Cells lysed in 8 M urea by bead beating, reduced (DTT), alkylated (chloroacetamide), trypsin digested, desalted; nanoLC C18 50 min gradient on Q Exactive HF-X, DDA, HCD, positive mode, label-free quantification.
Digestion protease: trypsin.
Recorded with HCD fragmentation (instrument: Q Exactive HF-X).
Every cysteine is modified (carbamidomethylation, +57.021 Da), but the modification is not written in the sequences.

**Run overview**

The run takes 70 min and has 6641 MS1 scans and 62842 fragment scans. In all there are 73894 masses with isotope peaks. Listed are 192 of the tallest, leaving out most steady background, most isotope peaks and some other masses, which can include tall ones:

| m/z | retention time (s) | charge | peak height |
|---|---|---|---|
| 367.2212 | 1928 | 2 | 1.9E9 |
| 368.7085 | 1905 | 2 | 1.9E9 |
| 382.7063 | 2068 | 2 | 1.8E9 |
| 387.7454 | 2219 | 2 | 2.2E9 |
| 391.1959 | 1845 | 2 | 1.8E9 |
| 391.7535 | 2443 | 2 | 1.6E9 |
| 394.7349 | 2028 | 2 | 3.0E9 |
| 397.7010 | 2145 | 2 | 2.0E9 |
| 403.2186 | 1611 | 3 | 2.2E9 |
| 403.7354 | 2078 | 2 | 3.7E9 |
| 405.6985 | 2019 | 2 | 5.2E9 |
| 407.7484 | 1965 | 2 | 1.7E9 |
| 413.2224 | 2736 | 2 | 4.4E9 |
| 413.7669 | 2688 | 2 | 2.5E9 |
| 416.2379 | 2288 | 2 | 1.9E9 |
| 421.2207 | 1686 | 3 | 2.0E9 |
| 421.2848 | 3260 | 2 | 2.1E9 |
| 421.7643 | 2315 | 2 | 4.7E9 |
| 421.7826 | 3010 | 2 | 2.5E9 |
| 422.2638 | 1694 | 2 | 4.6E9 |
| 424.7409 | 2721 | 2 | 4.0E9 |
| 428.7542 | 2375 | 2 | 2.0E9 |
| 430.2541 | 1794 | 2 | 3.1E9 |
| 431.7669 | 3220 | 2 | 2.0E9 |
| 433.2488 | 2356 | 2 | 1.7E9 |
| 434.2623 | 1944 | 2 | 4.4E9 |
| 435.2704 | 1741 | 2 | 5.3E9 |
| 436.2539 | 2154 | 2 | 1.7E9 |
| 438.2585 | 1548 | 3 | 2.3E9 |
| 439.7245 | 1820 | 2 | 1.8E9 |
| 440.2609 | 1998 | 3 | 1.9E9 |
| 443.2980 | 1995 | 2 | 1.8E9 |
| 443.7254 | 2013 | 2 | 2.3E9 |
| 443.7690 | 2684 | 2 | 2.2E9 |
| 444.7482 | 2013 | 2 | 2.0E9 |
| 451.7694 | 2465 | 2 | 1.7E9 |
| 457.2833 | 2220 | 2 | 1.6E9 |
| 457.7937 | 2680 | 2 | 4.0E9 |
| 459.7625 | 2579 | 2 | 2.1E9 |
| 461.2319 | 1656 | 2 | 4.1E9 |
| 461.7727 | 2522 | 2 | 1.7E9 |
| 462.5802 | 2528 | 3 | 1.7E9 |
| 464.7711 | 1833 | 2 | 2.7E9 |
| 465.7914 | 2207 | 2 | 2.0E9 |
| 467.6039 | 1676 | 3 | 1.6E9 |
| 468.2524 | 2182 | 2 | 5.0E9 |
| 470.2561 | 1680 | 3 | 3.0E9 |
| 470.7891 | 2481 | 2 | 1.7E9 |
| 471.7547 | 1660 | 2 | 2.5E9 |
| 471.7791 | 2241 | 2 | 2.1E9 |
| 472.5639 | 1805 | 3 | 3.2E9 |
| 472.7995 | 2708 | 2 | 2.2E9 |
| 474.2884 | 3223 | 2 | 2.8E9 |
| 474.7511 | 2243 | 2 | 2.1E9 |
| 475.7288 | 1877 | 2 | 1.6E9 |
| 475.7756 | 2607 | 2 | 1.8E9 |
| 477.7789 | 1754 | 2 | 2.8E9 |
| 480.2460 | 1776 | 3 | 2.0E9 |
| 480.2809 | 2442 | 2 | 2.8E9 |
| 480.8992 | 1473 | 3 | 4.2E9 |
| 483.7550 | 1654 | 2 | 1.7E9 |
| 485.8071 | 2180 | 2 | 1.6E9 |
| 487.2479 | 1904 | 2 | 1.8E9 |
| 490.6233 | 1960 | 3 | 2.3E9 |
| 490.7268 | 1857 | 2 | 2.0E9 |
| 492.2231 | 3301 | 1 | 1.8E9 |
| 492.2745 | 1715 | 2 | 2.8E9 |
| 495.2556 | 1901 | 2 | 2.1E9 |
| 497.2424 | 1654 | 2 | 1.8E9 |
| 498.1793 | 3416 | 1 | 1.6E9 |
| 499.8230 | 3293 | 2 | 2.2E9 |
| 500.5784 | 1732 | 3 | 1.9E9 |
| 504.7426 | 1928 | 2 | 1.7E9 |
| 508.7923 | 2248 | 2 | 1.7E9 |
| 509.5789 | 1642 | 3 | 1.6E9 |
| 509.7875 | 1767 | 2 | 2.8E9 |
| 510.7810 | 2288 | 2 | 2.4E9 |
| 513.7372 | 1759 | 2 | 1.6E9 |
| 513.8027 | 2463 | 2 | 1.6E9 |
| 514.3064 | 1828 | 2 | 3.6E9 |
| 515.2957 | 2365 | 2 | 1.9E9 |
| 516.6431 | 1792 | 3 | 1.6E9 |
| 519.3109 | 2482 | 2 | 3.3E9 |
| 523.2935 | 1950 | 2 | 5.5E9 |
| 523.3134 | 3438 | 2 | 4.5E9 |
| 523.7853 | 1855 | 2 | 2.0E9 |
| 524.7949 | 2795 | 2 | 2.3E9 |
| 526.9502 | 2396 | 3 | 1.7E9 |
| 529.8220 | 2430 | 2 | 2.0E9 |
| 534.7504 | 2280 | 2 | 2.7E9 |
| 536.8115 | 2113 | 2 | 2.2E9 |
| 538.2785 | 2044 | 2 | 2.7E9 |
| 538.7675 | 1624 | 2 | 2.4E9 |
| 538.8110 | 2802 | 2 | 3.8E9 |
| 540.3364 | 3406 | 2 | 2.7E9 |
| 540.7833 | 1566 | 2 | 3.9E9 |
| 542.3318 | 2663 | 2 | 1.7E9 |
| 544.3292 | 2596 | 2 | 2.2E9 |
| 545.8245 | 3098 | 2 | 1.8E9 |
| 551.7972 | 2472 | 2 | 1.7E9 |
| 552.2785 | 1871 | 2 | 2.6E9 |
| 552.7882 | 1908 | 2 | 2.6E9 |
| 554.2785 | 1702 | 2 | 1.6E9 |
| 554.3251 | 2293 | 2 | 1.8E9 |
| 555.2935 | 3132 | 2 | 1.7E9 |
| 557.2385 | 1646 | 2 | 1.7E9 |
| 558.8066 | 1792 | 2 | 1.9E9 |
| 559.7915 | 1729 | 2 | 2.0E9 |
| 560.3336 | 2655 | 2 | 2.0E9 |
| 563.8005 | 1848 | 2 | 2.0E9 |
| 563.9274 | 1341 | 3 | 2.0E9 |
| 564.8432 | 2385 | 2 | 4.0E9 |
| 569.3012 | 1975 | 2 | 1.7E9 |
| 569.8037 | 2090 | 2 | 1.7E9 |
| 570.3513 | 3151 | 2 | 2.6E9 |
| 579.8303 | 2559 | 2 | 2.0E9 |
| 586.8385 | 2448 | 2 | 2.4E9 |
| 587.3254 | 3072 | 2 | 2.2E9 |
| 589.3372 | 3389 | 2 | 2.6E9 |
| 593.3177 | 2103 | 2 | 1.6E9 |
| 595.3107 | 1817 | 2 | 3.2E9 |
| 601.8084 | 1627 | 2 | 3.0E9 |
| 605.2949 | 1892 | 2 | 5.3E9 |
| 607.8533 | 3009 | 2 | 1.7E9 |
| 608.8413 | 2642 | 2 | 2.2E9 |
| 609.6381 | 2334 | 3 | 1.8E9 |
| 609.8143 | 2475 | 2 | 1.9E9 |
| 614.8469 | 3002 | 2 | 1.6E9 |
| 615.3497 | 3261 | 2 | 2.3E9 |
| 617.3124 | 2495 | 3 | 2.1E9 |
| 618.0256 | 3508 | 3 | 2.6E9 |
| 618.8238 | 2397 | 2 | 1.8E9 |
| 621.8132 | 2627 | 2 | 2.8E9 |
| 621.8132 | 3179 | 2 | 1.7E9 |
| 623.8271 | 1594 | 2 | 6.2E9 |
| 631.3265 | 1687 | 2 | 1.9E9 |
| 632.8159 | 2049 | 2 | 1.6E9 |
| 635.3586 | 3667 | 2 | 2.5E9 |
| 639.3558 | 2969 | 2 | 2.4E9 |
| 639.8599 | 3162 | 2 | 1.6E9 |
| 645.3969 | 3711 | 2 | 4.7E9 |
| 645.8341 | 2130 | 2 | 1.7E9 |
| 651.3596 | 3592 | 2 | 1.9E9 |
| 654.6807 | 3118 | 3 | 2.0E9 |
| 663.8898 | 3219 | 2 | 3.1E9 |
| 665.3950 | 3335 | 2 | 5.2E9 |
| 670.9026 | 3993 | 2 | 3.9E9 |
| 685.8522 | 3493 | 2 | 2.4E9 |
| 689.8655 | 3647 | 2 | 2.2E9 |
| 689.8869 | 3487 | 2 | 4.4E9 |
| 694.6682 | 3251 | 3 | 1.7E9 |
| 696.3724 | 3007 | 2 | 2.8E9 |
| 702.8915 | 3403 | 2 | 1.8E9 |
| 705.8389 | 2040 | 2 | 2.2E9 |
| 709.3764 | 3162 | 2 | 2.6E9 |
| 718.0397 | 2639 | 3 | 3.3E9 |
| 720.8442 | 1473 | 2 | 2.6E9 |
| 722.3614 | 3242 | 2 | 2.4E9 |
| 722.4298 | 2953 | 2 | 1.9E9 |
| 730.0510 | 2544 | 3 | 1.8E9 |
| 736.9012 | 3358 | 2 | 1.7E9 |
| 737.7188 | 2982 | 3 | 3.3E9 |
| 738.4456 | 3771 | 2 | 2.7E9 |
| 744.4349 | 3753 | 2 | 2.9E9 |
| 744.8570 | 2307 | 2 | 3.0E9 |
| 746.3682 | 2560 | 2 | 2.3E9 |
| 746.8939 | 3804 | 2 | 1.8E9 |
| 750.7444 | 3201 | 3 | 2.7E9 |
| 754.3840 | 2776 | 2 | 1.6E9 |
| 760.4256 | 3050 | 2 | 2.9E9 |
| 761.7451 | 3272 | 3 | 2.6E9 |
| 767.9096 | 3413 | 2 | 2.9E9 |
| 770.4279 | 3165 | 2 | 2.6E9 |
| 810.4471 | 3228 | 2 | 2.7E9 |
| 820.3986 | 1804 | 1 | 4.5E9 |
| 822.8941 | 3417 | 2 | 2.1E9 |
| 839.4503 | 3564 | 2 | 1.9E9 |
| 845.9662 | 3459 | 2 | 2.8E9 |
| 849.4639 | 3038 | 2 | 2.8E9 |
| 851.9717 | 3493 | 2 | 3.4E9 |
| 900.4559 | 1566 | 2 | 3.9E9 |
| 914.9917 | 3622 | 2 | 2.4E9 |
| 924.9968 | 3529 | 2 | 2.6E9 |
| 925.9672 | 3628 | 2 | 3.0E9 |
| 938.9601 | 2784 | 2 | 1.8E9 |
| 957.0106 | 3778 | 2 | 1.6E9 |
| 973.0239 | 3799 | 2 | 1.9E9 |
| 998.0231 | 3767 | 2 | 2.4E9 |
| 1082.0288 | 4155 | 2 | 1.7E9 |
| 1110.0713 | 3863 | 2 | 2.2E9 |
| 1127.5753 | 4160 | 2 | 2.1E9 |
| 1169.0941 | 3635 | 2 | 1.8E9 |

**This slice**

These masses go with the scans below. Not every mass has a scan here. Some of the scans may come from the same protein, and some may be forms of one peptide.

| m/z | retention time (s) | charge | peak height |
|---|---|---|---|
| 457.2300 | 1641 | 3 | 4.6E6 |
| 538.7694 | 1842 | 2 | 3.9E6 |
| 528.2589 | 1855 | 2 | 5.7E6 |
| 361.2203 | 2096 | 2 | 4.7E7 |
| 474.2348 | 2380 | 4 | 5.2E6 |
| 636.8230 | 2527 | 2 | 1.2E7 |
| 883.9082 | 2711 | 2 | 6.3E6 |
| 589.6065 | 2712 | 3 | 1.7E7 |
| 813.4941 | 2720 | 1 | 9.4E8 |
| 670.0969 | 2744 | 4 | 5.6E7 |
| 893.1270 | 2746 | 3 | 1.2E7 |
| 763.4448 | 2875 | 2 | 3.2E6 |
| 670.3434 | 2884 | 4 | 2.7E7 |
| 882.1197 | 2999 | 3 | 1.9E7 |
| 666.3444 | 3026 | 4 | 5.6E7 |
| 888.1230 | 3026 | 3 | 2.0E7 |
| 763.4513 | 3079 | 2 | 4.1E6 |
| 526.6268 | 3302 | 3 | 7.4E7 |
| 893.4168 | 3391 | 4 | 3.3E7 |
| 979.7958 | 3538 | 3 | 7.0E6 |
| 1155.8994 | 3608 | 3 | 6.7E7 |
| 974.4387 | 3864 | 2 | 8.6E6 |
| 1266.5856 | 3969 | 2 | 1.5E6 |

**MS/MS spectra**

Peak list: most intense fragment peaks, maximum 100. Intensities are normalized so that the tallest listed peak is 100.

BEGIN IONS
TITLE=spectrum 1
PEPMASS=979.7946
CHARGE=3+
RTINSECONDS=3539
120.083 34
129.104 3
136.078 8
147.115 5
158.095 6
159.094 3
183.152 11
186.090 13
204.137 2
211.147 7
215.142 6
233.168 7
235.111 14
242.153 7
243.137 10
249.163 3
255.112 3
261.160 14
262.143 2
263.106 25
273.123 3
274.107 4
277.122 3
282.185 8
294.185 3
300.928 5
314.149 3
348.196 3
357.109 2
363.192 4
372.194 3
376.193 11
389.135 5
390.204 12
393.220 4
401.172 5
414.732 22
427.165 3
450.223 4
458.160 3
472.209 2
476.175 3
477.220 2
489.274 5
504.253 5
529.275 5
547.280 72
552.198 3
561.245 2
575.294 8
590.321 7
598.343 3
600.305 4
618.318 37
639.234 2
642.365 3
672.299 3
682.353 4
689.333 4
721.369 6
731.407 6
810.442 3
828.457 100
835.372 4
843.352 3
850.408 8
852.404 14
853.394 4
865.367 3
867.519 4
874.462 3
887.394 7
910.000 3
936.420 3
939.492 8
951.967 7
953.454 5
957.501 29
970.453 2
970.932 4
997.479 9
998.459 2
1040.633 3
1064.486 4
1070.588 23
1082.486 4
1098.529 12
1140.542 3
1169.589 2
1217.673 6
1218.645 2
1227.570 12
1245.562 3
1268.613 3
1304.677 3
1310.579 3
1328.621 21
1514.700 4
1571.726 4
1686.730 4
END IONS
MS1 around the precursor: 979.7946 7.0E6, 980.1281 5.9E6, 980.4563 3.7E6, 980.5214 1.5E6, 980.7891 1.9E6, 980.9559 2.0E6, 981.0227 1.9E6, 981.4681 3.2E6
Candidate peptides:
#1 DFIQANYTEYTGDDSFLEPIAPSTDK (prob. 99%)
Fragment annotation: y1 (147.12) | y2 (262.14) | y3 (363.19) | y4 (450.22) | y5 (547.28) | y6 (618.32) | y7 (731.41) | y8 (828.46) | y8^2 (414.73) | y9 (957.50) | y10 (1070.59) | b2 (263.11) | b3 (376.19) | b4 (504.25) | b5 (575.29) | b6 (689.33) | b7 (852.40) | b8 (953.45) | b9 (1082.49) | b10 (1245.56) | y1-18 (129.10) | y6-18 (600.31) | y8-18 (810.44) | y9-18 (939.49) | b7-17 (835.37) | b8-17 (936.42) | b9-18 (1064.49) | a2 (235.11) | a3 (348.20) | AN-28 internal (158.10) | PI-28 internal (183.15) | AN internal (186.09) | PI internal (211.15) | LE-28 internal (215.14) | IQ internal (242.15) | LE internal (243.14) | TGD internal (274.11) | PIA internal (282.19) | QAN internal (314.15) | TGDD internal (389.14) | PSTD internal (401.17) | imm(F) (120.08) | imm(Y) (136.08)

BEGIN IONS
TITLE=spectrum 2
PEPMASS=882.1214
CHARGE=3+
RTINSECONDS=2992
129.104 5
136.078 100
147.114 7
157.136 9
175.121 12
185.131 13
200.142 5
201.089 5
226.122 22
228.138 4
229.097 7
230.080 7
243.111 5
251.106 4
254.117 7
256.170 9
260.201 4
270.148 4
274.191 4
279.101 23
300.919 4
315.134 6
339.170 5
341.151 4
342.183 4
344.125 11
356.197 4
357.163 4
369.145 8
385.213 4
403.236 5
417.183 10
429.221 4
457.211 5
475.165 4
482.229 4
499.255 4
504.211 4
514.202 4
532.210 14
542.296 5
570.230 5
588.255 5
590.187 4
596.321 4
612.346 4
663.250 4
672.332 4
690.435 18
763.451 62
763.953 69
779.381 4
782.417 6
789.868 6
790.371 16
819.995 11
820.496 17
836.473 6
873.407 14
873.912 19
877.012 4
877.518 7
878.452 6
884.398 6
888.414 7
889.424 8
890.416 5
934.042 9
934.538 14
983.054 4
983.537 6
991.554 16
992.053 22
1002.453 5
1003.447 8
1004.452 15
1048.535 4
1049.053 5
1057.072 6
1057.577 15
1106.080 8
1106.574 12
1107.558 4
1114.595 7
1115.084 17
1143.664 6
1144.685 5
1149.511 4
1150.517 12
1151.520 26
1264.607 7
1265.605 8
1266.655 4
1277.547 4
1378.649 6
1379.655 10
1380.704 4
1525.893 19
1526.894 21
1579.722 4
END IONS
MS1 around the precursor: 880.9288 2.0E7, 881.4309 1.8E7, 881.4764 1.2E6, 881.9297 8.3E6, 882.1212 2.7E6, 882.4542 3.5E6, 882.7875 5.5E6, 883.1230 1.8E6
Candidate peptides:
#1 N(-17.03)GVYDMDNNIPATITSHKPGYLIK (prob. 40%)
Fragment annotation: y1 (147.11) | y2 (260.20) | y6 (690.44) | y10 (1143.66) | y14 (1525.89) | y14^2 (763.45) | y15^2 (820.00) | y16^2 (877.01) | y17^2 (934.04) | y18^2 (991.55) | y19^2 (1057.07) | y20^2 (1114.60) | b3 (254.12) | b4 (417.18) | b5 (532.21) | b6 (663.25) | y1-18 (129.10) | y20-17^2 (1106.08) | b5-18 (514.20) | a3 (226.12) | PAT internal (270.15) | NNI internal (342.18) | DNN internal (344.13) | DNNI internal (457.21) | MDNN internal (475.17) | imm(Y) (136.08) | y14^2 isotope (763.95) | y15^2 isotope (820.50) | y16^2 isotope (877.52) | y17^2 isotope (934.54) | y18^2 isotope (992.05) | y19^2 isotope (1057.58) | y20-17^2 isotope (1106.57) | y14 isotope (1526.89)

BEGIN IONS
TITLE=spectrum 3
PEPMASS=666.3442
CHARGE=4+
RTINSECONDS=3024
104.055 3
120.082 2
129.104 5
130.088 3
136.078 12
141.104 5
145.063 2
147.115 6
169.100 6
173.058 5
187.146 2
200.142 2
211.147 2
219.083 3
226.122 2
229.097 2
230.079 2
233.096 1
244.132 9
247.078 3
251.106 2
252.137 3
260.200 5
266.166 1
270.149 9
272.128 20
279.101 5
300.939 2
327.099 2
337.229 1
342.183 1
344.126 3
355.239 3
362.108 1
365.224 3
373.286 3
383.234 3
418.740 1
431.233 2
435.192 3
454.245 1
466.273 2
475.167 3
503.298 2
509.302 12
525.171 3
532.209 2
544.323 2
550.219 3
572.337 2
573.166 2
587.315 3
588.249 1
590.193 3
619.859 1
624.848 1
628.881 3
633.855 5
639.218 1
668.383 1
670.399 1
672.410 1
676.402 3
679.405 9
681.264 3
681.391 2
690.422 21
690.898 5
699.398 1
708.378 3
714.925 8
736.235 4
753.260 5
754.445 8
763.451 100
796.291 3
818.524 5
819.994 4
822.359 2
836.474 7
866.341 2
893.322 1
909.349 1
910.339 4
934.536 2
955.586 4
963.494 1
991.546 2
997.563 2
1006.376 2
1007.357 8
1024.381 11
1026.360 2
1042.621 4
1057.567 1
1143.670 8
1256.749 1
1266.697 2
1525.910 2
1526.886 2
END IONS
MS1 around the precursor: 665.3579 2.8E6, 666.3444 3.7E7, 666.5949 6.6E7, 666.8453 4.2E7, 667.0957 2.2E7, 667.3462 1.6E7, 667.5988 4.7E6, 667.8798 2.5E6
Candidate peptides:
#1 N(+0.98)GVYDMDNNIPATITSHKPGYLIK (prob. 98%)
Fragment annotation: y1 (147.12) | y2 (260.20) | y3 (373.29) | y3^2 (187.15) | y6 (690.42) | y7 (818.52) | y8 (955.59) | y9 (1042.62) | y10 (1143.67) | y10^2 (572.34) | y11 (1256.75) | y11^2 (628.88) | y12^2 (679.41) | y13^2 (714.93) | y14^2 (763.45) | y14^3 (509.30) | y15^2 (819.99) | y18^2 (991.55) | b2 (173.06) | b3 (272.13) | b4 (435.19) | b5 (550.22) | b6 (681.26) | b7 (796.29) | b8 (910.34) | b9 (1024.38) | y1-18 (129.10) | y1-17 (130.09) | y12-18^2 (670.40) | y14-18^2 (754.45) | b5-18 (532.21) | b9-18 (1006.38) | b9-17 (1007.36) | a2 (145.06) | a3 (244.13) | PA-28 internal (141.10) | PA internal (169.10) | IP internal (211.15) | DM-28 internal (219.08) | NN internal (229.10) | DN internal (230.08) | DM internal (247.08) | YD-28 internal (251.11) | PAT-18 internal (252.14) | HK internal (266.17) | PAT internal (270.15) | YD internal (279.10) | NNI internal (342.18) | DNN internal (344.13) | DMD internal (362.11) | IPAT internal (383.23) | PGYL internal (431.23) | TSHK internal (454.25) | MDNN internal (475.17) | YDMD internal (525.17) | PGYLI internal (544.32) | imm(M) (104.06) | imm(Y) (136.08)

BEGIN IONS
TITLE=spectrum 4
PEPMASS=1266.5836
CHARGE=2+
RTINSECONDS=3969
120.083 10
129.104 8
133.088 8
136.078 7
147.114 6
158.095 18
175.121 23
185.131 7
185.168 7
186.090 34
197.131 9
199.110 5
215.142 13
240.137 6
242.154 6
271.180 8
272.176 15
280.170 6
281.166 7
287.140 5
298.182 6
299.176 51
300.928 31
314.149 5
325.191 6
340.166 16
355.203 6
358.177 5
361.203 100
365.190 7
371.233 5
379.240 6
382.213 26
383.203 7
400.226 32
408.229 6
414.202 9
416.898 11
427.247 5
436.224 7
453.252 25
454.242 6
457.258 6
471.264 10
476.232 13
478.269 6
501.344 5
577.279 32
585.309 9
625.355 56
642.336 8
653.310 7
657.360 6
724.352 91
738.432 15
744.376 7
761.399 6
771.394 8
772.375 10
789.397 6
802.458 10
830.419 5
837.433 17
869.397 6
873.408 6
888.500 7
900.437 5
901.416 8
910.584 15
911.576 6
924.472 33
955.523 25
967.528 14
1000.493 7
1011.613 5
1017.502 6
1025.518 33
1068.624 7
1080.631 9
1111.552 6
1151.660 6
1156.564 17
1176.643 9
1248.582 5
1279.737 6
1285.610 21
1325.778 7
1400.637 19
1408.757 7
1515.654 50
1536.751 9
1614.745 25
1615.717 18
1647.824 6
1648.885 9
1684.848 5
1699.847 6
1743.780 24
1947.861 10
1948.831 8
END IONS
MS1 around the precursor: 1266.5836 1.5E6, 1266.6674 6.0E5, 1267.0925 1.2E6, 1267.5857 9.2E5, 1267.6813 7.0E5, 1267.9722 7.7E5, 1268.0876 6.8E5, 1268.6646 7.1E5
Candidate peptides:
#1 NALTANGFEVDDEMTSIFTDWR (prob. 99%)
Fragment annotation: y1 (175.12) | y2 (361.20) | y3 (476.23) | y4 (577.28) | y5 (724.35) | y6 (837.43) | y7 (924.47) | y8 (1025.52) | y9 (1156.56) | y10 (1285.61) | y11 (1400.64) | y12 (1515.65) | y13 (1614.75) | y14 (1743.78) | y16 (1947.86) | b2 (186.09) | b3 (299.18) | b4 (400.23) | b5 (471.26) | b6 (585.31) | b7 (642.34) | b8 (789.40) | b10 (1017.50) | b3-18 (281.17) | b4-18 (382.21) | b4-17 (383.20) | b5-18 (453.25) | b5-17 (454.24) | b8-18 (771.39) | b8-17 (772.38) | b9-18 (900.44) | b9-17 (901.42) | b10-17 (1000.49) | a2 (158.10) | a3 (271.18) | a8 (761.40) | AL internal (185.13) | LT-18 internal (197.13) | LT internal (215.14) | TAN internal (287.14) | imm(F) (120.08)

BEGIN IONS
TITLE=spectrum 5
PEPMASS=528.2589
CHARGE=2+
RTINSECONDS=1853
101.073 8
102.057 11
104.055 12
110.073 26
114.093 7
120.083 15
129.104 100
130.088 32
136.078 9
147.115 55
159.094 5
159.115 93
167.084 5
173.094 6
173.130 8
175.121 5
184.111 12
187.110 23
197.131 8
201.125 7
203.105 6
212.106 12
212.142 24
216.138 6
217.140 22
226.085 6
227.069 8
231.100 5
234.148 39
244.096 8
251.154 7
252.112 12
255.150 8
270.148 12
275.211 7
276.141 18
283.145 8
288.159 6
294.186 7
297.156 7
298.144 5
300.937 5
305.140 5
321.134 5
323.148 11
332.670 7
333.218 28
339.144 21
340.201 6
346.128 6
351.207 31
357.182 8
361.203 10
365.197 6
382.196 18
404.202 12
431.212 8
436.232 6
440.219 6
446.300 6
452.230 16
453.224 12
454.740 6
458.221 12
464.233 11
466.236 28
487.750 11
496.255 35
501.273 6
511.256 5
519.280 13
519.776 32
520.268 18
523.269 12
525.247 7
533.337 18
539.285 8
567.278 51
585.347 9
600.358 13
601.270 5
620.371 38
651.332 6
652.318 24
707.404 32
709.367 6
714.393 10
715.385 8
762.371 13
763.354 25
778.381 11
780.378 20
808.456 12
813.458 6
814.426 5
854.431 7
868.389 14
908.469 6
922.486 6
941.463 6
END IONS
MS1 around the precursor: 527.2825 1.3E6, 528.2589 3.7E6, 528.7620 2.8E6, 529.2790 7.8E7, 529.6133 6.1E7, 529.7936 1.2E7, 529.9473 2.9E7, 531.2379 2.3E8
Candidate peptides:
#1 M(+15.99)KQWN(+0.98)GFK (prob. 99%)
Fragment annotation: y1 (147.12) | y2 (294.19) | y3 (351.21) | y4 (466.24) | y5 (652.32) | y6 (780.38) | y7 (908.47) | y7^2 (454.74) | b2 (276.14) | b3 (404.20) | y1-18 (129.10) | y1-17 (130.09) | y6-17 (763.35) | b2-64 (212.14) | b3-64 (340.20) | imm(Q) (101.07) | imm(M) (104.06) | imm(F) (120.08) | imm(W) (159.09)

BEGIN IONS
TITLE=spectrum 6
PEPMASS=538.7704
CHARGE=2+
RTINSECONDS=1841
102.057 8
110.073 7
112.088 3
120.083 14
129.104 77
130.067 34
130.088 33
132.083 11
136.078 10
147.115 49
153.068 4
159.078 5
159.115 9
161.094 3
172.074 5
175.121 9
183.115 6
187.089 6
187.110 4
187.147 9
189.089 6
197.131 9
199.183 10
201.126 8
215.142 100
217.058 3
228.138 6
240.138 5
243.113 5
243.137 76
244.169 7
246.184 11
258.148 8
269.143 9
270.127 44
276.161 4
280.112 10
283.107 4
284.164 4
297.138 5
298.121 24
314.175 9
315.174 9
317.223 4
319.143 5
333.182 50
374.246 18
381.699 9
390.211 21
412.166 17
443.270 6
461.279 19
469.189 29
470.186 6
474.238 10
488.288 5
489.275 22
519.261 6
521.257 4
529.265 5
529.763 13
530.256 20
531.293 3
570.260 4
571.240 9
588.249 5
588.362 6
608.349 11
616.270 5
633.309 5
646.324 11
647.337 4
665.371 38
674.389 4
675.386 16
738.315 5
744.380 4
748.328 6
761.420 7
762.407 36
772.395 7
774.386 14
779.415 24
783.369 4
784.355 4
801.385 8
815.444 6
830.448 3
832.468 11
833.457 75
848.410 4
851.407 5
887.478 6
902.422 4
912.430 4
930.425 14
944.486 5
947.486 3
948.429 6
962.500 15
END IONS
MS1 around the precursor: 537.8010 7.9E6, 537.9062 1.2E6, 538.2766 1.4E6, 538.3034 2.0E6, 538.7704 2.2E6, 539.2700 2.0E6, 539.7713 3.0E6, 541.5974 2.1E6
Candidate peptides:
#1 (-17.03)-QWNGFKGEK (prob. 99%)
Fragment annotation: y1 (147.12) | y2 (276.16) | y3 (333.18) | y4 (461.28) | y5 (608.35) | y6 (665.37) | y7 (779.42) | y7^2 (390.21) | b2 (298.12) | b3 (412.17) | b4 (469.19) | b7 (801.39) | b8 (930.43) | y1-18 (129.10) | y1-17 (130.09) | y2-18 (258.15) | y3-18 (315.17) | y4-18 (443.27) | y7-17^2 (381.70) | y8-18 (947.49) | b2-18 (280.11) | b7-18 (783.37) | b7-17 (784.36) | a2 (270.13) | a8 (902.42) | parent-18^2 (529.76) | parent-17^2 (530.26) | NGF internal (319.14) | imm(E) (102.06) | imm(F) (120.08)

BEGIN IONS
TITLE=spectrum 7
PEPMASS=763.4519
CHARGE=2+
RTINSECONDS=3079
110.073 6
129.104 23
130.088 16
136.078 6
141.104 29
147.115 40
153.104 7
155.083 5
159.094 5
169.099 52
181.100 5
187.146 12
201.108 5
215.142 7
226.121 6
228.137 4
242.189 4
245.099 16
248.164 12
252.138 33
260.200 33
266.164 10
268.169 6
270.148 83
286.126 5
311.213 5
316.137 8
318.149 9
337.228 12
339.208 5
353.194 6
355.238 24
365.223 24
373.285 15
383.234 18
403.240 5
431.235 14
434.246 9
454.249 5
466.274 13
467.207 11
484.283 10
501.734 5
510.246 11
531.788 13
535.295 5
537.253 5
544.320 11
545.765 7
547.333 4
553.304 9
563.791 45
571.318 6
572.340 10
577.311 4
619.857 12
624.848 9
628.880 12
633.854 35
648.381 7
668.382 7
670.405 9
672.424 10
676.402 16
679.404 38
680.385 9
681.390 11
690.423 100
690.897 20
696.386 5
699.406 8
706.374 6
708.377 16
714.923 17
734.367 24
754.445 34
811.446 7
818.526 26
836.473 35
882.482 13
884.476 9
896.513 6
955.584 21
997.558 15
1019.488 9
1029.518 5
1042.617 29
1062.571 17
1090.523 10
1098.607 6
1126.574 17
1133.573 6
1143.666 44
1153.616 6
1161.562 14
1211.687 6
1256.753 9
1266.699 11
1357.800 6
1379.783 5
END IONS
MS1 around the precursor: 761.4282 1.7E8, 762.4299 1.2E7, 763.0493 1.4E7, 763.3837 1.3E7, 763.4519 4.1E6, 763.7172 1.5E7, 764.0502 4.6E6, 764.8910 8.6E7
Compared with scan 3, the neutral mass is about 1136.46 Da lighter. Shared peaks include that scan's y8, y9, y10, y10^2, y11, y11^2, y12^2 and y13^2.
Candidate peptides:
#1 PATITSHKPGYLIK (prob. 99%)
Fragment annotation: y1 (147.12) | y2 (260.20) | y3 (373.29) | y6 (690.42) | y7 (818.53) | y8 (955.58) | y9 (1042.62) | y10 (1143.67) | y10^2 (572.34) | y11 (1256.75) | y11^2 (628.88) | y12 (1357.80) | y12^2 (679.40) | y13^2 (714.92) | b2 (169.10) | b3 (270.15) | b4 (383.23) | b5 (484.28) | b6 (571.32) | b7 (708.38) | b8 (836.47) | b11 (1153.62) | b11^2 (577.31) | b12 (1266.70) | b12^2 (633.85) | b13 (1379.78) | y1-18 (129.10) | y1-17 (130.09) | y2-18 (242.19) | y12-18^2 (670.41) | b3-18 (252.14) | b4-18 (365.22) | b5-18 (466.27) | b6-18 (553.30) | b12-18^2 (624.85) | b13-18^2 (681.39) | a2 (141.10) | a4 (355.24) | a7 (680.39) | parent-18^2 (754.45) | PG internal (155.08) | TI-28 internal (187.15) | TI internal (215.14) | HK internal (266.16) | PGY internal (318.15) | PGYL internal (431.24) | TSHK internal (454.25) | PGYLI internal (544.32) | imm(H) (110.07) | imm(Y) (136.08)

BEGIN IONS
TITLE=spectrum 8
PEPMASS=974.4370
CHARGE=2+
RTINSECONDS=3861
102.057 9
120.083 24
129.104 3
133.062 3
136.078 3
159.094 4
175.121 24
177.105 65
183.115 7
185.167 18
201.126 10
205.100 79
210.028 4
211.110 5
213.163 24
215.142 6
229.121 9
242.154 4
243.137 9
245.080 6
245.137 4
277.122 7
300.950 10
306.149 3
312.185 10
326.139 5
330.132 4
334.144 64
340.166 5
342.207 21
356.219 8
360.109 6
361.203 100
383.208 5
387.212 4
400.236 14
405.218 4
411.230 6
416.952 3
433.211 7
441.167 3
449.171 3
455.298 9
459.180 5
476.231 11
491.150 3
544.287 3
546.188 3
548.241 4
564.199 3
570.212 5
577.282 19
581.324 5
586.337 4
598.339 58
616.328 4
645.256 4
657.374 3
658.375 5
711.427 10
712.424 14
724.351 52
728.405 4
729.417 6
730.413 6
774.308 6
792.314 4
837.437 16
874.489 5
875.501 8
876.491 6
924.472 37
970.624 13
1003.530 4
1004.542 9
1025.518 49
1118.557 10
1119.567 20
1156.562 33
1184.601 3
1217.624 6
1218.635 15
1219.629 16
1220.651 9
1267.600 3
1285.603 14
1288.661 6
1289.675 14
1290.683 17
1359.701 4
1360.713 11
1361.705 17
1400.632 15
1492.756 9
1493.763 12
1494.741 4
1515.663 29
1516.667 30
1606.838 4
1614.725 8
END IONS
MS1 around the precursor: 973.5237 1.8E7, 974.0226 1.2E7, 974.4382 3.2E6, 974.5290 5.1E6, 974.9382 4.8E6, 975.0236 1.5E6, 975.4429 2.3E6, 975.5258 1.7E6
Relative to scan 4, the neutral mass is about 584.29 Da lighter. Shared peaks include scan 4's y6, y7, y8, y9, y10, y11, y12 and y13. Shifted by that mass: that scan's b8 to 205.10 (b2 here), b10 to 433.21 (b4 here).
Candidate peptides:
#1 GFEVDDEMTSIFTDWR (prob. 99%)
Fragment annotation: y1 (175.12) | y2 (361.20) | y3 (476.23) | y4 (577.28) | y5 (724.35) | y6 (837.44) | y7 (924.47) | y8 (1025.52) | y9 (1156.56) | y10 (1285.60) | y11 (1400.63) | y12 (1515.66) | y13 (1614.73) | b2 (205.10) | b3 (334.14) | b4 (433.21) | b5 (548.24) | b7 (792.31) | y10-18 (1267.60) | b6-18 (645.26) | b7-18 (774.31) | a2 (177.11) | a3 (306.15) | a4 (405.22) | SI-18 internal (183.12) | SI internal (201.13) | EV-18 internal (211.11) | EV internal (229.12) | DE internal (245.08) | FE internal (277.12) | VDD internal (330.13) | DDE internal (360.11) | EVDD internal (459.18) | DDEM internal (491.15) | imm(E) (102.06) | imm(F) (120.08) | imm(W) (159.09) | y12 isotope (1516.67)

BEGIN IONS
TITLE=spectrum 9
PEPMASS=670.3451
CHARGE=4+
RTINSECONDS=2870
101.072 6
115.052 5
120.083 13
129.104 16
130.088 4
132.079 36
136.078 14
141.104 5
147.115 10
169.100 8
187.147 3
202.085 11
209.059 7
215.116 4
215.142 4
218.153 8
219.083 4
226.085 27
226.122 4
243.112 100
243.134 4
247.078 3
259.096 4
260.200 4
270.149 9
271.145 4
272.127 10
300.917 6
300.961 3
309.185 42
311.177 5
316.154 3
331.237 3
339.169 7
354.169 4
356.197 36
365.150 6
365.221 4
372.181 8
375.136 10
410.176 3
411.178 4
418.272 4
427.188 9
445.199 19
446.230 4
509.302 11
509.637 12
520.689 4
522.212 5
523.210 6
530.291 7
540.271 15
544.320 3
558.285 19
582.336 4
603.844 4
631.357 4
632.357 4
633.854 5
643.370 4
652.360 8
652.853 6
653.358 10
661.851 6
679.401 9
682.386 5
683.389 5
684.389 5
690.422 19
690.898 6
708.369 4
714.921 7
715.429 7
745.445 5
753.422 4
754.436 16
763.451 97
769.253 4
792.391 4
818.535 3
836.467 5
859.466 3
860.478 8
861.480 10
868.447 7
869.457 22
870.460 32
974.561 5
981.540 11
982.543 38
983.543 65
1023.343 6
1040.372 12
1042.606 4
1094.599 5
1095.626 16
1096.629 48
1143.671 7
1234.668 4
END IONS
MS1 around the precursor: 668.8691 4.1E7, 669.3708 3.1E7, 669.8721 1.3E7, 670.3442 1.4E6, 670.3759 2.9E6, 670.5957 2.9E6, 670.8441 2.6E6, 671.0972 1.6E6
Against scan 3, this peptide measures about 16.00 Da heavier. The peaks in common include that scan's y6, y7, y9, y10, y12^2, y13^2, y14^2 and y14^3. Shifted by that mass: scan 3's b9 to 1040.37.
Candidate peptides:
#1 N(+0.98)GVYDM(+15.99)DNNIPATITSHKPGYLIK (prob. 80%)
Fragment annotation: y1 (147.12) | y2 (260.20) | y3^2 (187.15) | y6 (690.42) | y7 (818.54) | y9 (1042.61) | y10 (1143.67) | y12^2 (679.40) | y13^2 (714.92) | y14^2 (763.45) | y14^3 (509.30) | b3 (272.13) | b9 (1040.37) | y1-18 (129.10) | y1-17 (130.09) | y14-18^2 (754.44) | y18-18^2 (982.54) | b9-17 (1023.34) | PAT internal (270.15) | PGYLI internal (544.32) | imm(Y) (136.08) | y14^3 isotope (509.64) | y13^2 isotope (715.43)

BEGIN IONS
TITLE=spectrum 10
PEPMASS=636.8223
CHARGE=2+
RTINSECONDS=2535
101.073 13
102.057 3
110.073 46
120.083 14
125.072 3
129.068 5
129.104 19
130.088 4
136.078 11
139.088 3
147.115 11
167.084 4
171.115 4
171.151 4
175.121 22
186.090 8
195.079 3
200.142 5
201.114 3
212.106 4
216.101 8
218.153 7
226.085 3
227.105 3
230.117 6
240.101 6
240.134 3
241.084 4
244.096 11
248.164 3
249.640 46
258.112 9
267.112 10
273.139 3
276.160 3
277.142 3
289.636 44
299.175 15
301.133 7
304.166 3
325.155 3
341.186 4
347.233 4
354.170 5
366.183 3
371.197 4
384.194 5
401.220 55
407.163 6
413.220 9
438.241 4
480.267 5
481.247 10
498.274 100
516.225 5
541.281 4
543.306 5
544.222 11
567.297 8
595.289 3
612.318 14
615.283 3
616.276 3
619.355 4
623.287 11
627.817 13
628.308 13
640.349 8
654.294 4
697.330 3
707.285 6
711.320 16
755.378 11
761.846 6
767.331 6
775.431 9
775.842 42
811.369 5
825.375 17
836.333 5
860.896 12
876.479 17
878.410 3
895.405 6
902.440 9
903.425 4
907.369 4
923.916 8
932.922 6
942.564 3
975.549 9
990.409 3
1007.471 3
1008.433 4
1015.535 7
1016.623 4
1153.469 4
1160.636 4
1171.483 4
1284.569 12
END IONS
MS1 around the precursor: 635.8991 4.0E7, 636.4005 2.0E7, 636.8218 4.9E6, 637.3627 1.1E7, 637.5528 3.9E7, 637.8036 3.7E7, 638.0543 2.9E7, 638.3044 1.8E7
Candidate peptides:
#1 QELFDVQHEK (prob. 99%)
Fragment annotation: y1 (147.12) | y2 (276.16) | y3 (413.22) | y4 (541.28) | y5 (640.35) | y6 (755.38) | y7 (902.44) | y8 (1015.54) | b2 (258.11) | b3 (371.20) | y1-18 (129.10) | y1-17 (130.09) | b2-18 (240.10) | b2-17 (241.08) | b3-17 (354.17) | b5-18 (615.28) | a1 (101.07) | a2 (230.12) | parent-18^2 (627.82) | parent-17^2 (628.31) | imm(E) (102.06) | imm(H) (110.07) | imm(F) (120.08)

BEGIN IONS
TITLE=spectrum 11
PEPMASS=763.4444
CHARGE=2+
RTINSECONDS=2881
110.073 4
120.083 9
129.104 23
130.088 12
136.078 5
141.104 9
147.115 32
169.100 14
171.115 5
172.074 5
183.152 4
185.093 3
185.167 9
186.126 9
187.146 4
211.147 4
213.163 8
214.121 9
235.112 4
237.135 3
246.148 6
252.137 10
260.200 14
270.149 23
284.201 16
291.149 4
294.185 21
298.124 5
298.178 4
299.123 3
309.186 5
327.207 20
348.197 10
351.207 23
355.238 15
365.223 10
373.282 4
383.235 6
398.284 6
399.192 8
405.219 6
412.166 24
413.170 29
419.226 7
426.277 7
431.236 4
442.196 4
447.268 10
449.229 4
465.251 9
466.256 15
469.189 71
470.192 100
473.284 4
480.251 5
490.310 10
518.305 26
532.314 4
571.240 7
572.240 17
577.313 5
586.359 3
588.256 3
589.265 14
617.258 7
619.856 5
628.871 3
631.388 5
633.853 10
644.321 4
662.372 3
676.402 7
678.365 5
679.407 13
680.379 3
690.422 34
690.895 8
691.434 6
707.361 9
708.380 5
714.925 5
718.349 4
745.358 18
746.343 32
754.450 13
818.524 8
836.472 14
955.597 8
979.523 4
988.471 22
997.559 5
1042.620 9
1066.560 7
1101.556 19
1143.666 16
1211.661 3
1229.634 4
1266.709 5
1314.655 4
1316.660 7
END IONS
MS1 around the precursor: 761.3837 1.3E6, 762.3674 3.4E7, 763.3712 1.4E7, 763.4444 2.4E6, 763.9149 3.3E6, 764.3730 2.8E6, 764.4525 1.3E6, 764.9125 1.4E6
Same precursor as scan 7, but 3 min earlier. Recurring here: scan 7's y6, y7, y8, y9, y10, y11^2, y12^2 and y13^2.
Candidate peptides:
#1 PATITSHKPGYLIK (prob. 90%)
Fragment annotation: y1 (147.12) | y2 (260.20) | y3 (373.28) | y6 (690.42) | y7 (818.52) | y8 (955.60) | y9 (1042.62) | y10 (1143.67) | y11^2 (628.87) | y12^2 (679.41) | y13^2 (714.93) | b2 (169.10) | b3 (270.15) | b4 (383.24) | b7 (708.38) | b8 (836.47) | b11^2 (577.31) | b12 (1266.71) | b12^2 (633.85) | y1-18 (129.10) | y1-17 (130.09) | b3-18 (252.14) | b4-18 (365.22) | a2 (141.10) | a4 (355.24) | a7 (680.38) | parent-18^2 (754.45) | PGYL internal (431.24) | GYLI internal (447.27) | imm(H) (110.07) | imm(Y) (136.08)

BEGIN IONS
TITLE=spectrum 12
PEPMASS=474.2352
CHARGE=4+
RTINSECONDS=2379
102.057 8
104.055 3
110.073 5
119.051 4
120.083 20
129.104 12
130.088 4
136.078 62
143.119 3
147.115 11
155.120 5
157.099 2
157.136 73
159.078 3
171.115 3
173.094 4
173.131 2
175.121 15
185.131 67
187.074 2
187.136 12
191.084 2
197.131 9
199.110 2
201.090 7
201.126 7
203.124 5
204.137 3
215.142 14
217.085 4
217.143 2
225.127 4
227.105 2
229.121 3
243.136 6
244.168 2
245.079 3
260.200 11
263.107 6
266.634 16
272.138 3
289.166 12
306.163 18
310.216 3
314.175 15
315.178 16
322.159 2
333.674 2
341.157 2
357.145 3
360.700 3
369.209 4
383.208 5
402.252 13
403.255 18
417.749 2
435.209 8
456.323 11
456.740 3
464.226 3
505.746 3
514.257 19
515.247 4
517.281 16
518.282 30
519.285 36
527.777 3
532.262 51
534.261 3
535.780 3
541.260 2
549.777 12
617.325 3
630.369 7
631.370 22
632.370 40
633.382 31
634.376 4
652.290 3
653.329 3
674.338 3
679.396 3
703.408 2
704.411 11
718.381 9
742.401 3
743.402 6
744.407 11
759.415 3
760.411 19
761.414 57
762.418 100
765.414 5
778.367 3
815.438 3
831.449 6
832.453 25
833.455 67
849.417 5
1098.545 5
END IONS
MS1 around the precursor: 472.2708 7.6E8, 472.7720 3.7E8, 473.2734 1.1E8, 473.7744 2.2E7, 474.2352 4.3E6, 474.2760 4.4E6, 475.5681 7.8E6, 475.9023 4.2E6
Candidate peptides:
#1 KTHNQGVFDAYTPEMR (prob. 99%)
Fragment annotation: y1 (175.12) | y2 (306.16) | y3 (435.21) | y4 (532.26) | y4^2 (266.63) | b6^2 (333.67) | b7 (765.41) | b7^2 (383.21) | b8^2 (456.74) | b9^2 (514.26) | b10 (1098.55) | b10^2 (549.78) | y6-18 (778.37) | b4-17 (464.23) | b9-17^2 (505.75) | b10-17^2 (541.26) | imm(E) (102.06) | imm(M) (104.06) | imm(H) (110.07) | imm(F) (120.08) | imm(Y) (136.08)

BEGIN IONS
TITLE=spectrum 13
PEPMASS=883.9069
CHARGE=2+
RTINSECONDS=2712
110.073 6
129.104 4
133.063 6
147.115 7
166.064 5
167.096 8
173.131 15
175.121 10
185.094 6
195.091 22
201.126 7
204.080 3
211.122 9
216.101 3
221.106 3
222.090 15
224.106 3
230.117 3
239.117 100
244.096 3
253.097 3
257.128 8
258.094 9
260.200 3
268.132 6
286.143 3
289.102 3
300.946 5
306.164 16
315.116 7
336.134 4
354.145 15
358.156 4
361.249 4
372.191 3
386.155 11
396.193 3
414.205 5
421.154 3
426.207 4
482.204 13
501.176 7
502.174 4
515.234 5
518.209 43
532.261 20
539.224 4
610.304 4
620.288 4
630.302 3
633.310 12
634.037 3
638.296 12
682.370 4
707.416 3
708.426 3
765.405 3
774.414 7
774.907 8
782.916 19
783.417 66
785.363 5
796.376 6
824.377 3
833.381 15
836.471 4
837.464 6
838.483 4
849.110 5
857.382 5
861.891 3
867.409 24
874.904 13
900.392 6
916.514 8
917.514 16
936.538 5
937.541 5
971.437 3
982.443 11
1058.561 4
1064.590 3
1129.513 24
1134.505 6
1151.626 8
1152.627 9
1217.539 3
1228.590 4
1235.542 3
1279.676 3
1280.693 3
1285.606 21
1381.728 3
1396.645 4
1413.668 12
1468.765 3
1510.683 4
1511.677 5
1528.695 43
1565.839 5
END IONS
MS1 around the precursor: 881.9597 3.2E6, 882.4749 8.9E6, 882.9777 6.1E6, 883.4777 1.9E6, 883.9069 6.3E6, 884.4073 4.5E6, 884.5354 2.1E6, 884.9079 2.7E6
Against scan 12, this peptide measures about 127.11 Da lighter. Recurring here: scan 12's y1, y2 and y4. Shifted by that mass: that scan's b7 to 638.30 (b6 here), b10 to 971.44 (b9 here).
Candidate peptides:
#1 THN(+0.98)QGVFDAYTPEMR (prob. 99%)
Fragment annotation: y1 (175.12) | y2 (306.16) | y4 (532.26) | y5 (633.31) | y6 (796.38) | y7 (867.41) | y8 (982.44) | y9 (1129.51) | y10 (1228.59) | y11 (1285.61) | y12 (1413.67) | y13 (1528.70) | y14^2 (833.38) | b2 (239.12) | b3 (354.15) | b4 (482.20) | b5 (539.22) | b6 (638.30) | b7 (785.36) | b8 (900.39) | b9 (971.44) | b10 (1134.51) | b11 (1235.54) | y4-17 (515.23) | y12-17 (1396.65) | y13-18 (1510.68) | y13-17 (1511.68) | y14-18^2 (824.38) | b2-18 (221.11) | b3-18 (336.13) | b6-18 (620.29) | b11-18 (1217.54) | a2 (211.12) | a6 (610.30) | parent-18^2 (874.90) | N(+0.98)Q-28 internal (216.10) | N(+0.98)Q internal (244.10) | HN(+0.98) internal (253.10) | imm(H) (110.07)

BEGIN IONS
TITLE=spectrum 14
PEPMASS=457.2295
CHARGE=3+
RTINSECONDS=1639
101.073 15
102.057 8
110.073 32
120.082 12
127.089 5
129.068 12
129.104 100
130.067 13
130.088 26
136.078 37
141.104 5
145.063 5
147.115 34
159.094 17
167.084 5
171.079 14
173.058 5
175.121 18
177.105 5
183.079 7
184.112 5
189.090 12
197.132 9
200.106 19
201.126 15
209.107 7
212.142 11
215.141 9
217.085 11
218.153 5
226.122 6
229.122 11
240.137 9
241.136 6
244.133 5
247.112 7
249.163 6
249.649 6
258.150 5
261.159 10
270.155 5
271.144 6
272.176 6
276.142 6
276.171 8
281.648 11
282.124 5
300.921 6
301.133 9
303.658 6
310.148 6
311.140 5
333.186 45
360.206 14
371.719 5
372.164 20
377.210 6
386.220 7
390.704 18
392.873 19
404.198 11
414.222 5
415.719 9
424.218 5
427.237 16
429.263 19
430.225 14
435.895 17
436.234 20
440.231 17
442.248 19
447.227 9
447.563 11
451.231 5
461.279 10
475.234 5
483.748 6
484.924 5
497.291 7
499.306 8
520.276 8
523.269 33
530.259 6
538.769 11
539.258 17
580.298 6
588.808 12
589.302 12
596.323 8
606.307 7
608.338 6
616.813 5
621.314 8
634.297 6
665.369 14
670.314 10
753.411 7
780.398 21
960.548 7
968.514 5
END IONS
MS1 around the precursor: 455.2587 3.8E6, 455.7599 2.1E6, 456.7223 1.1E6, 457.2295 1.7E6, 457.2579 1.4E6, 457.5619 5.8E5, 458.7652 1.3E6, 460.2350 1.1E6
Compared with scan 5, the neutral mass is about 314.16 Da heavier. Shared peaks include scan 5's b2, b3 and y1. Shifted by that mass: that scan's y2 to 608.34 (y5 here), y3 to 665.37 (y6 here), y4 to 780.40 (y7 here).
Candidate peptides:
#1 M(+15.99)KQWN(+0.98)GFKGEK (prob. 99%)
Fragment annotation: y1 (147.12) | y4 (461.28) | y5 (608.34) | y6 (665.37) | y6^2 (333.19) | y7 (780.40) | y7^2 (390.70) | y8^2 (483.75) | b2 (276.14) | b3 (404.20) | y1-18 (129.10) | y1-17 (130.09) | y2-18 (258.15) | y2-17^2 (130.07) | y8-17^2 (475.23) | y9-18^2 (538.77) | y9-17^2 (539.26) | b2-64 (212.14) | parent-64^3 (435.90) | parent-18^3 (451.23) | imm(Q) (101.07) | imm(E) (102.06) | imm(F) (120.08) | imm(W) (159.09) | parent-64^3 isotope (436.23)

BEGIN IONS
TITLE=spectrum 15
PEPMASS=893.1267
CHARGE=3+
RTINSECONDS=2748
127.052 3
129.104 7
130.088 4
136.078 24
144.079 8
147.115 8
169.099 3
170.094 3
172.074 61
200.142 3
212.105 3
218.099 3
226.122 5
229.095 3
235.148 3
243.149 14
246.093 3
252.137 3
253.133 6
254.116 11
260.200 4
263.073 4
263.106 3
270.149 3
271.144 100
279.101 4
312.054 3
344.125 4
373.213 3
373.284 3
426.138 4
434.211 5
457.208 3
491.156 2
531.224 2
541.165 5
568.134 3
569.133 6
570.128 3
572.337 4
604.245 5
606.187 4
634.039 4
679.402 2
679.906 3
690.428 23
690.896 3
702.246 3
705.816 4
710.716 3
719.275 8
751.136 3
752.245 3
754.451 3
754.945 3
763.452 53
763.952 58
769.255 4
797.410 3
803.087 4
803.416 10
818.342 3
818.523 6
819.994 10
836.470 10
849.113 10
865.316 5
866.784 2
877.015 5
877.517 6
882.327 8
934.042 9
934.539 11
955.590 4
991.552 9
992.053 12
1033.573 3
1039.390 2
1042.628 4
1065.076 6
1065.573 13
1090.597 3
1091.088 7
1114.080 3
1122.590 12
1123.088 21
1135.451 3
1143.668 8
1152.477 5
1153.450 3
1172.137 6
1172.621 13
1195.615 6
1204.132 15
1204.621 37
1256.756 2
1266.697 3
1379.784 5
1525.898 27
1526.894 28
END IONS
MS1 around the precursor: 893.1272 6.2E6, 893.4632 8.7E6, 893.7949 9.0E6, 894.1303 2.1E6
Against scan 3, the neutral mass is about 15.01 Da heavier. Recurring here: scan 3's y8, y10, y10^2, y11, y12^2, y14^2, y15^2 and y18^2. Shifted by that mass: scan 3's b9 to 1039.39.
Candidate peptides:
#1 NGVYDM(+15.99)DNNIPATITSHKPGYLIK (prob. 99%)
Fragment annotation: y1 (147.12) | y2 (260.20) | y3 (373.28) | y6 (690.43) | y7 (818.52) | y8 (955.59) | y10 (1143.67) | y10^2 (572.34) | y11 (1256.76) | y12^2 (679.40) | y14 (1525.90) | y14^2 (763.45) | y15^2 (819.99) | y16^2 (877.02) | y17^2 (934.04) | y18^2 (991.55) | y19^2 (1065.08) | y20^2 (1122.59) | b2 (172.07) | b3 (271.14) | b4 (434.21) | b9 (1039.39) | b10 (1152.48) | y1-18 (129.10) | y1-17 (130.09) | y14-18^2 (754.45) | y14-17^2 (754.95) | y20-17^2 (1114.08) | y21-17^2 (1195.62) | b3-18 (253.13) | b3-17 (254.12) | b5-18 (531.22) | b10-17 (1135.45) | a2 (144.08) | a3 (243.15) | PA internal (169.10) | NN internal (229.10) | PAT-18 internal (252.14) | DM(+15.99) internal (263.07) | PAT internal (270.15) | YD internal (279.10) | DNN internal (344.13) | YDM(+15.99) internal (426.14) | DNNI internal (457.21) | YDM(+15.99)D internal (541.17) | imm(Y) (136.08) | y12^2 isotope (679.91) | y14^2 isotope (763.95) | y16^2 isotope (877.52) | y17^2 isotope (934.54) | y18^2 isotope (992.05) | y19^2 isotope (1065.57) | y20^2 isotope (1123.09) | y14 isotope (1526.89)

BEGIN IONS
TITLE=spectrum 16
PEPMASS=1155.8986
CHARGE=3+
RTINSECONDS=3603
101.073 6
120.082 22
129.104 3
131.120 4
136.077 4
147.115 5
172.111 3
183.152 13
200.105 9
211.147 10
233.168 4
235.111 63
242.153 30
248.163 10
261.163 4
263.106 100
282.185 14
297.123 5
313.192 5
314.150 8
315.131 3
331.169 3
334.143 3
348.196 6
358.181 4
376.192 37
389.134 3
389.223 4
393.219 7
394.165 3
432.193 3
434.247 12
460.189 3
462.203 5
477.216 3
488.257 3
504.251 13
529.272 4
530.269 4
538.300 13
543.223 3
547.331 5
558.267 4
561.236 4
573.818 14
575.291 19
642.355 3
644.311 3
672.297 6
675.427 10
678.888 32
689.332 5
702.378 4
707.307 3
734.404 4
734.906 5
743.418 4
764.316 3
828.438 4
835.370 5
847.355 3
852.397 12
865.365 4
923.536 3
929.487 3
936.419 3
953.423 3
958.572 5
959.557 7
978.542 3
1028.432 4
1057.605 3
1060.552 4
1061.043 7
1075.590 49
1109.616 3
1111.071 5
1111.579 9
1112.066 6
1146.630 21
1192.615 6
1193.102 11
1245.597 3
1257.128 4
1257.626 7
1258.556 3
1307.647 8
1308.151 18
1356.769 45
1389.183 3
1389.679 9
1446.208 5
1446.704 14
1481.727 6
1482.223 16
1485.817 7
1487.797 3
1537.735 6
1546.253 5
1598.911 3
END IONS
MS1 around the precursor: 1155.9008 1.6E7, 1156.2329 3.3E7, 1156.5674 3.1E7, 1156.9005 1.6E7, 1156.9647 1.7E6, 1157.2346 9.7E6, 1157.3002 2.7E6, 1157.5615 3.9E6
Compared with scan 1, this peptide measures about 528.31 Da heavier. The peaks in common include scan 1's b2, b3, b4, b5, b6, b7 and y1. Moved by the same mass, divided by the ion's charge: scan 1's y4 to 978.54 (y8 here), y5 to 1075.59 (y9 here), y6 to 1146.63 (y10 here), y8 to 1356.77 (y12 here), y8^2 to 678.89 (y12^2 here).
Candidate peptides:
#1 DFIQANYTEYTGDDSFLEPIAPSTDKLWTK (prob. 99%)
Fragment annotation: y1 (147.12) | y2 (248.16) | y3 (434.25) | y4 (547.33) | y5 (675.43) | y8 (978.54) | y9 (1075.59) | y9^2 (538.30) | y10 (1146.63) | y10^2 (573.82) | y12 (1356.77) | y12^2 (678.89) | y13 (1485.82) | y13^2 (743.42) | y14 (1598.91) | y19^2 (1060.55) | y20^2 (1111.07) | y22^2 (1257.13) | y23^2 (1307.65) | y24^2 (1389.18) | y25^2 (1446.21) | y26^2 (1481.73) | b2 (263.11) | b3 (376.19) | b4 (504.25) | b5 (575.29) | b6 (689.33) | b7 (852.40) | y1-18 (129.10) | y13-18^2 (734.40) | b3-18 (358.18) | b5-17 (558.27) | b7-17 (835.37) | b8-17 (936.42) | a2 (235.11) | a3 (348.20) | QA-28 internal (172.11) | PI-28 internal (183.15) | QA internal (200.11) | PI internal (211.15) | FI-28 internal (233.17) | IQ internal (242.15) | FI internal (261.16) | PIA internal (282.19) | IQA internal (313.19) | QAN internal (314.15) | TGDD internal (389.13) | FIQ internal (389.22) | YTE internal (394.17) | QANY internal (477.22) | PSTDK internal (529.27) | PSTDKL internal (642.36) | imm(Q) (101.07) | imm(F) (120.08) | imm(Y) (136.08) | y13-18^2 isotope (734.91) | y20^2 isotope (1111.58) | y22^2 isotope (1257.63) | y23^2 isotope (1308.15) | y24^2 isotope (1389.68) | y25^2 isotope (1446.70) | y26^2 isotope (1482.22)

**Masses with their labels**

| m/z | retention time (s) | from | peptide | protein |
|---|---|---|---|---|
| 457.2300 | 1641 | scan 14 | M(+15.99)KQWN(+0.98)GFKGEK | pflB |
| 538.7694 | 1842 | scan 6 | (-17.03)-QWNGFKGEK | pflB |
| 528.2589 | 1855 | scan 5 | M(+15.99)KQWN(+0.98)GFK | pflB |
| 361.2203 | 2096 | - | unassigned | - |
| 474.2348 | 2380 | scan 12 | KTHNQGVFDAYTPEMR | pflB |
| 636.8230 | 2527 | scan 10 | QELFDVQHEK | pflB |
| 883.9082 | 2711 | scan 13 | THN(+0.98)QGVFDAYTPEMR | pflB |
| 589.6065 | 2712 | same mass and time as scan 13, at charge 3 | THN(+0.98)QGVFDAYTPEMR | pflB |
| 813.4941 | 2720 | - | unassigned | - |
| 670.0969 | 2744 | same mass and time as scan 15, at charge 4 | NGVYDM(+15.99)DNNIPATITSHKPGYLIK | pflB |
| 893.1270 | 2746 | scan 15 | NGVYDM(+15.99)DNNIPATITSHKPGYLIK | pflB |
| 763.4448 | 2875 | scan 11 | PATITSHKPGYLIK | pflB |
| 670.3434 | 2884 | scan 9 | N(+0.98)GVYDM(+15.99)DNNIPATITSHKPGYLIK (uncertain) | pflB, if the peptide is right |
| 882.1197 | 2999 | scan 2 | N(-17.03)GVYDMDNNIPATITSHKPGYLIK (only a guess) | pflB, if the peptide is right |
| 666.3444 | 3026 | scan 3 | N(+0.98)GVYDMDNNIPATITSHKPGYLIK | pflB |
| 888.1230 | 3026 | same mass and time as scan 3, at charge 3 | N(+0.98)GVYDMDNNIPATITSHKPGYLIK | pflB |
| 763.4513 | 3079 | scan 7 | PATITSHKPGYLIK | pflB |
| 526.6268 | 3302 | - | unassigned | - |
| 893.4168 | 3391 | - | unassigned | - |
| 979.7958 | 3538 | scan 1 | DFIQANYTEYTGDDSFLEPIAPSTDK | pflB |
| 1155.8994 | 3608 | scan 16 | DFIQANYTEYTGDDSFLEPIAPSTDKLWTK | pflB |
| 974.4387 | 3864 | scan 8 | GFEVDDEMTSIFTDWR | pflB |
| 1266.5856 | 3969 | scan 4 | NALTANGFEVDDEMTSIFTDWR | pflB |

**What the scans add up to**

- Scans 1, 3, 4, 5, 6, 7, 8, 10, 11, 12, 13, 14, 15 and 16: 12 peptides of Formate acetyltransferase (pflB, A0AAW9KBM5). These scans cover residues 1-11, 20-49, 51-84 and 113-150 of its 748 residues. Scans 2 and 9 may belong here too.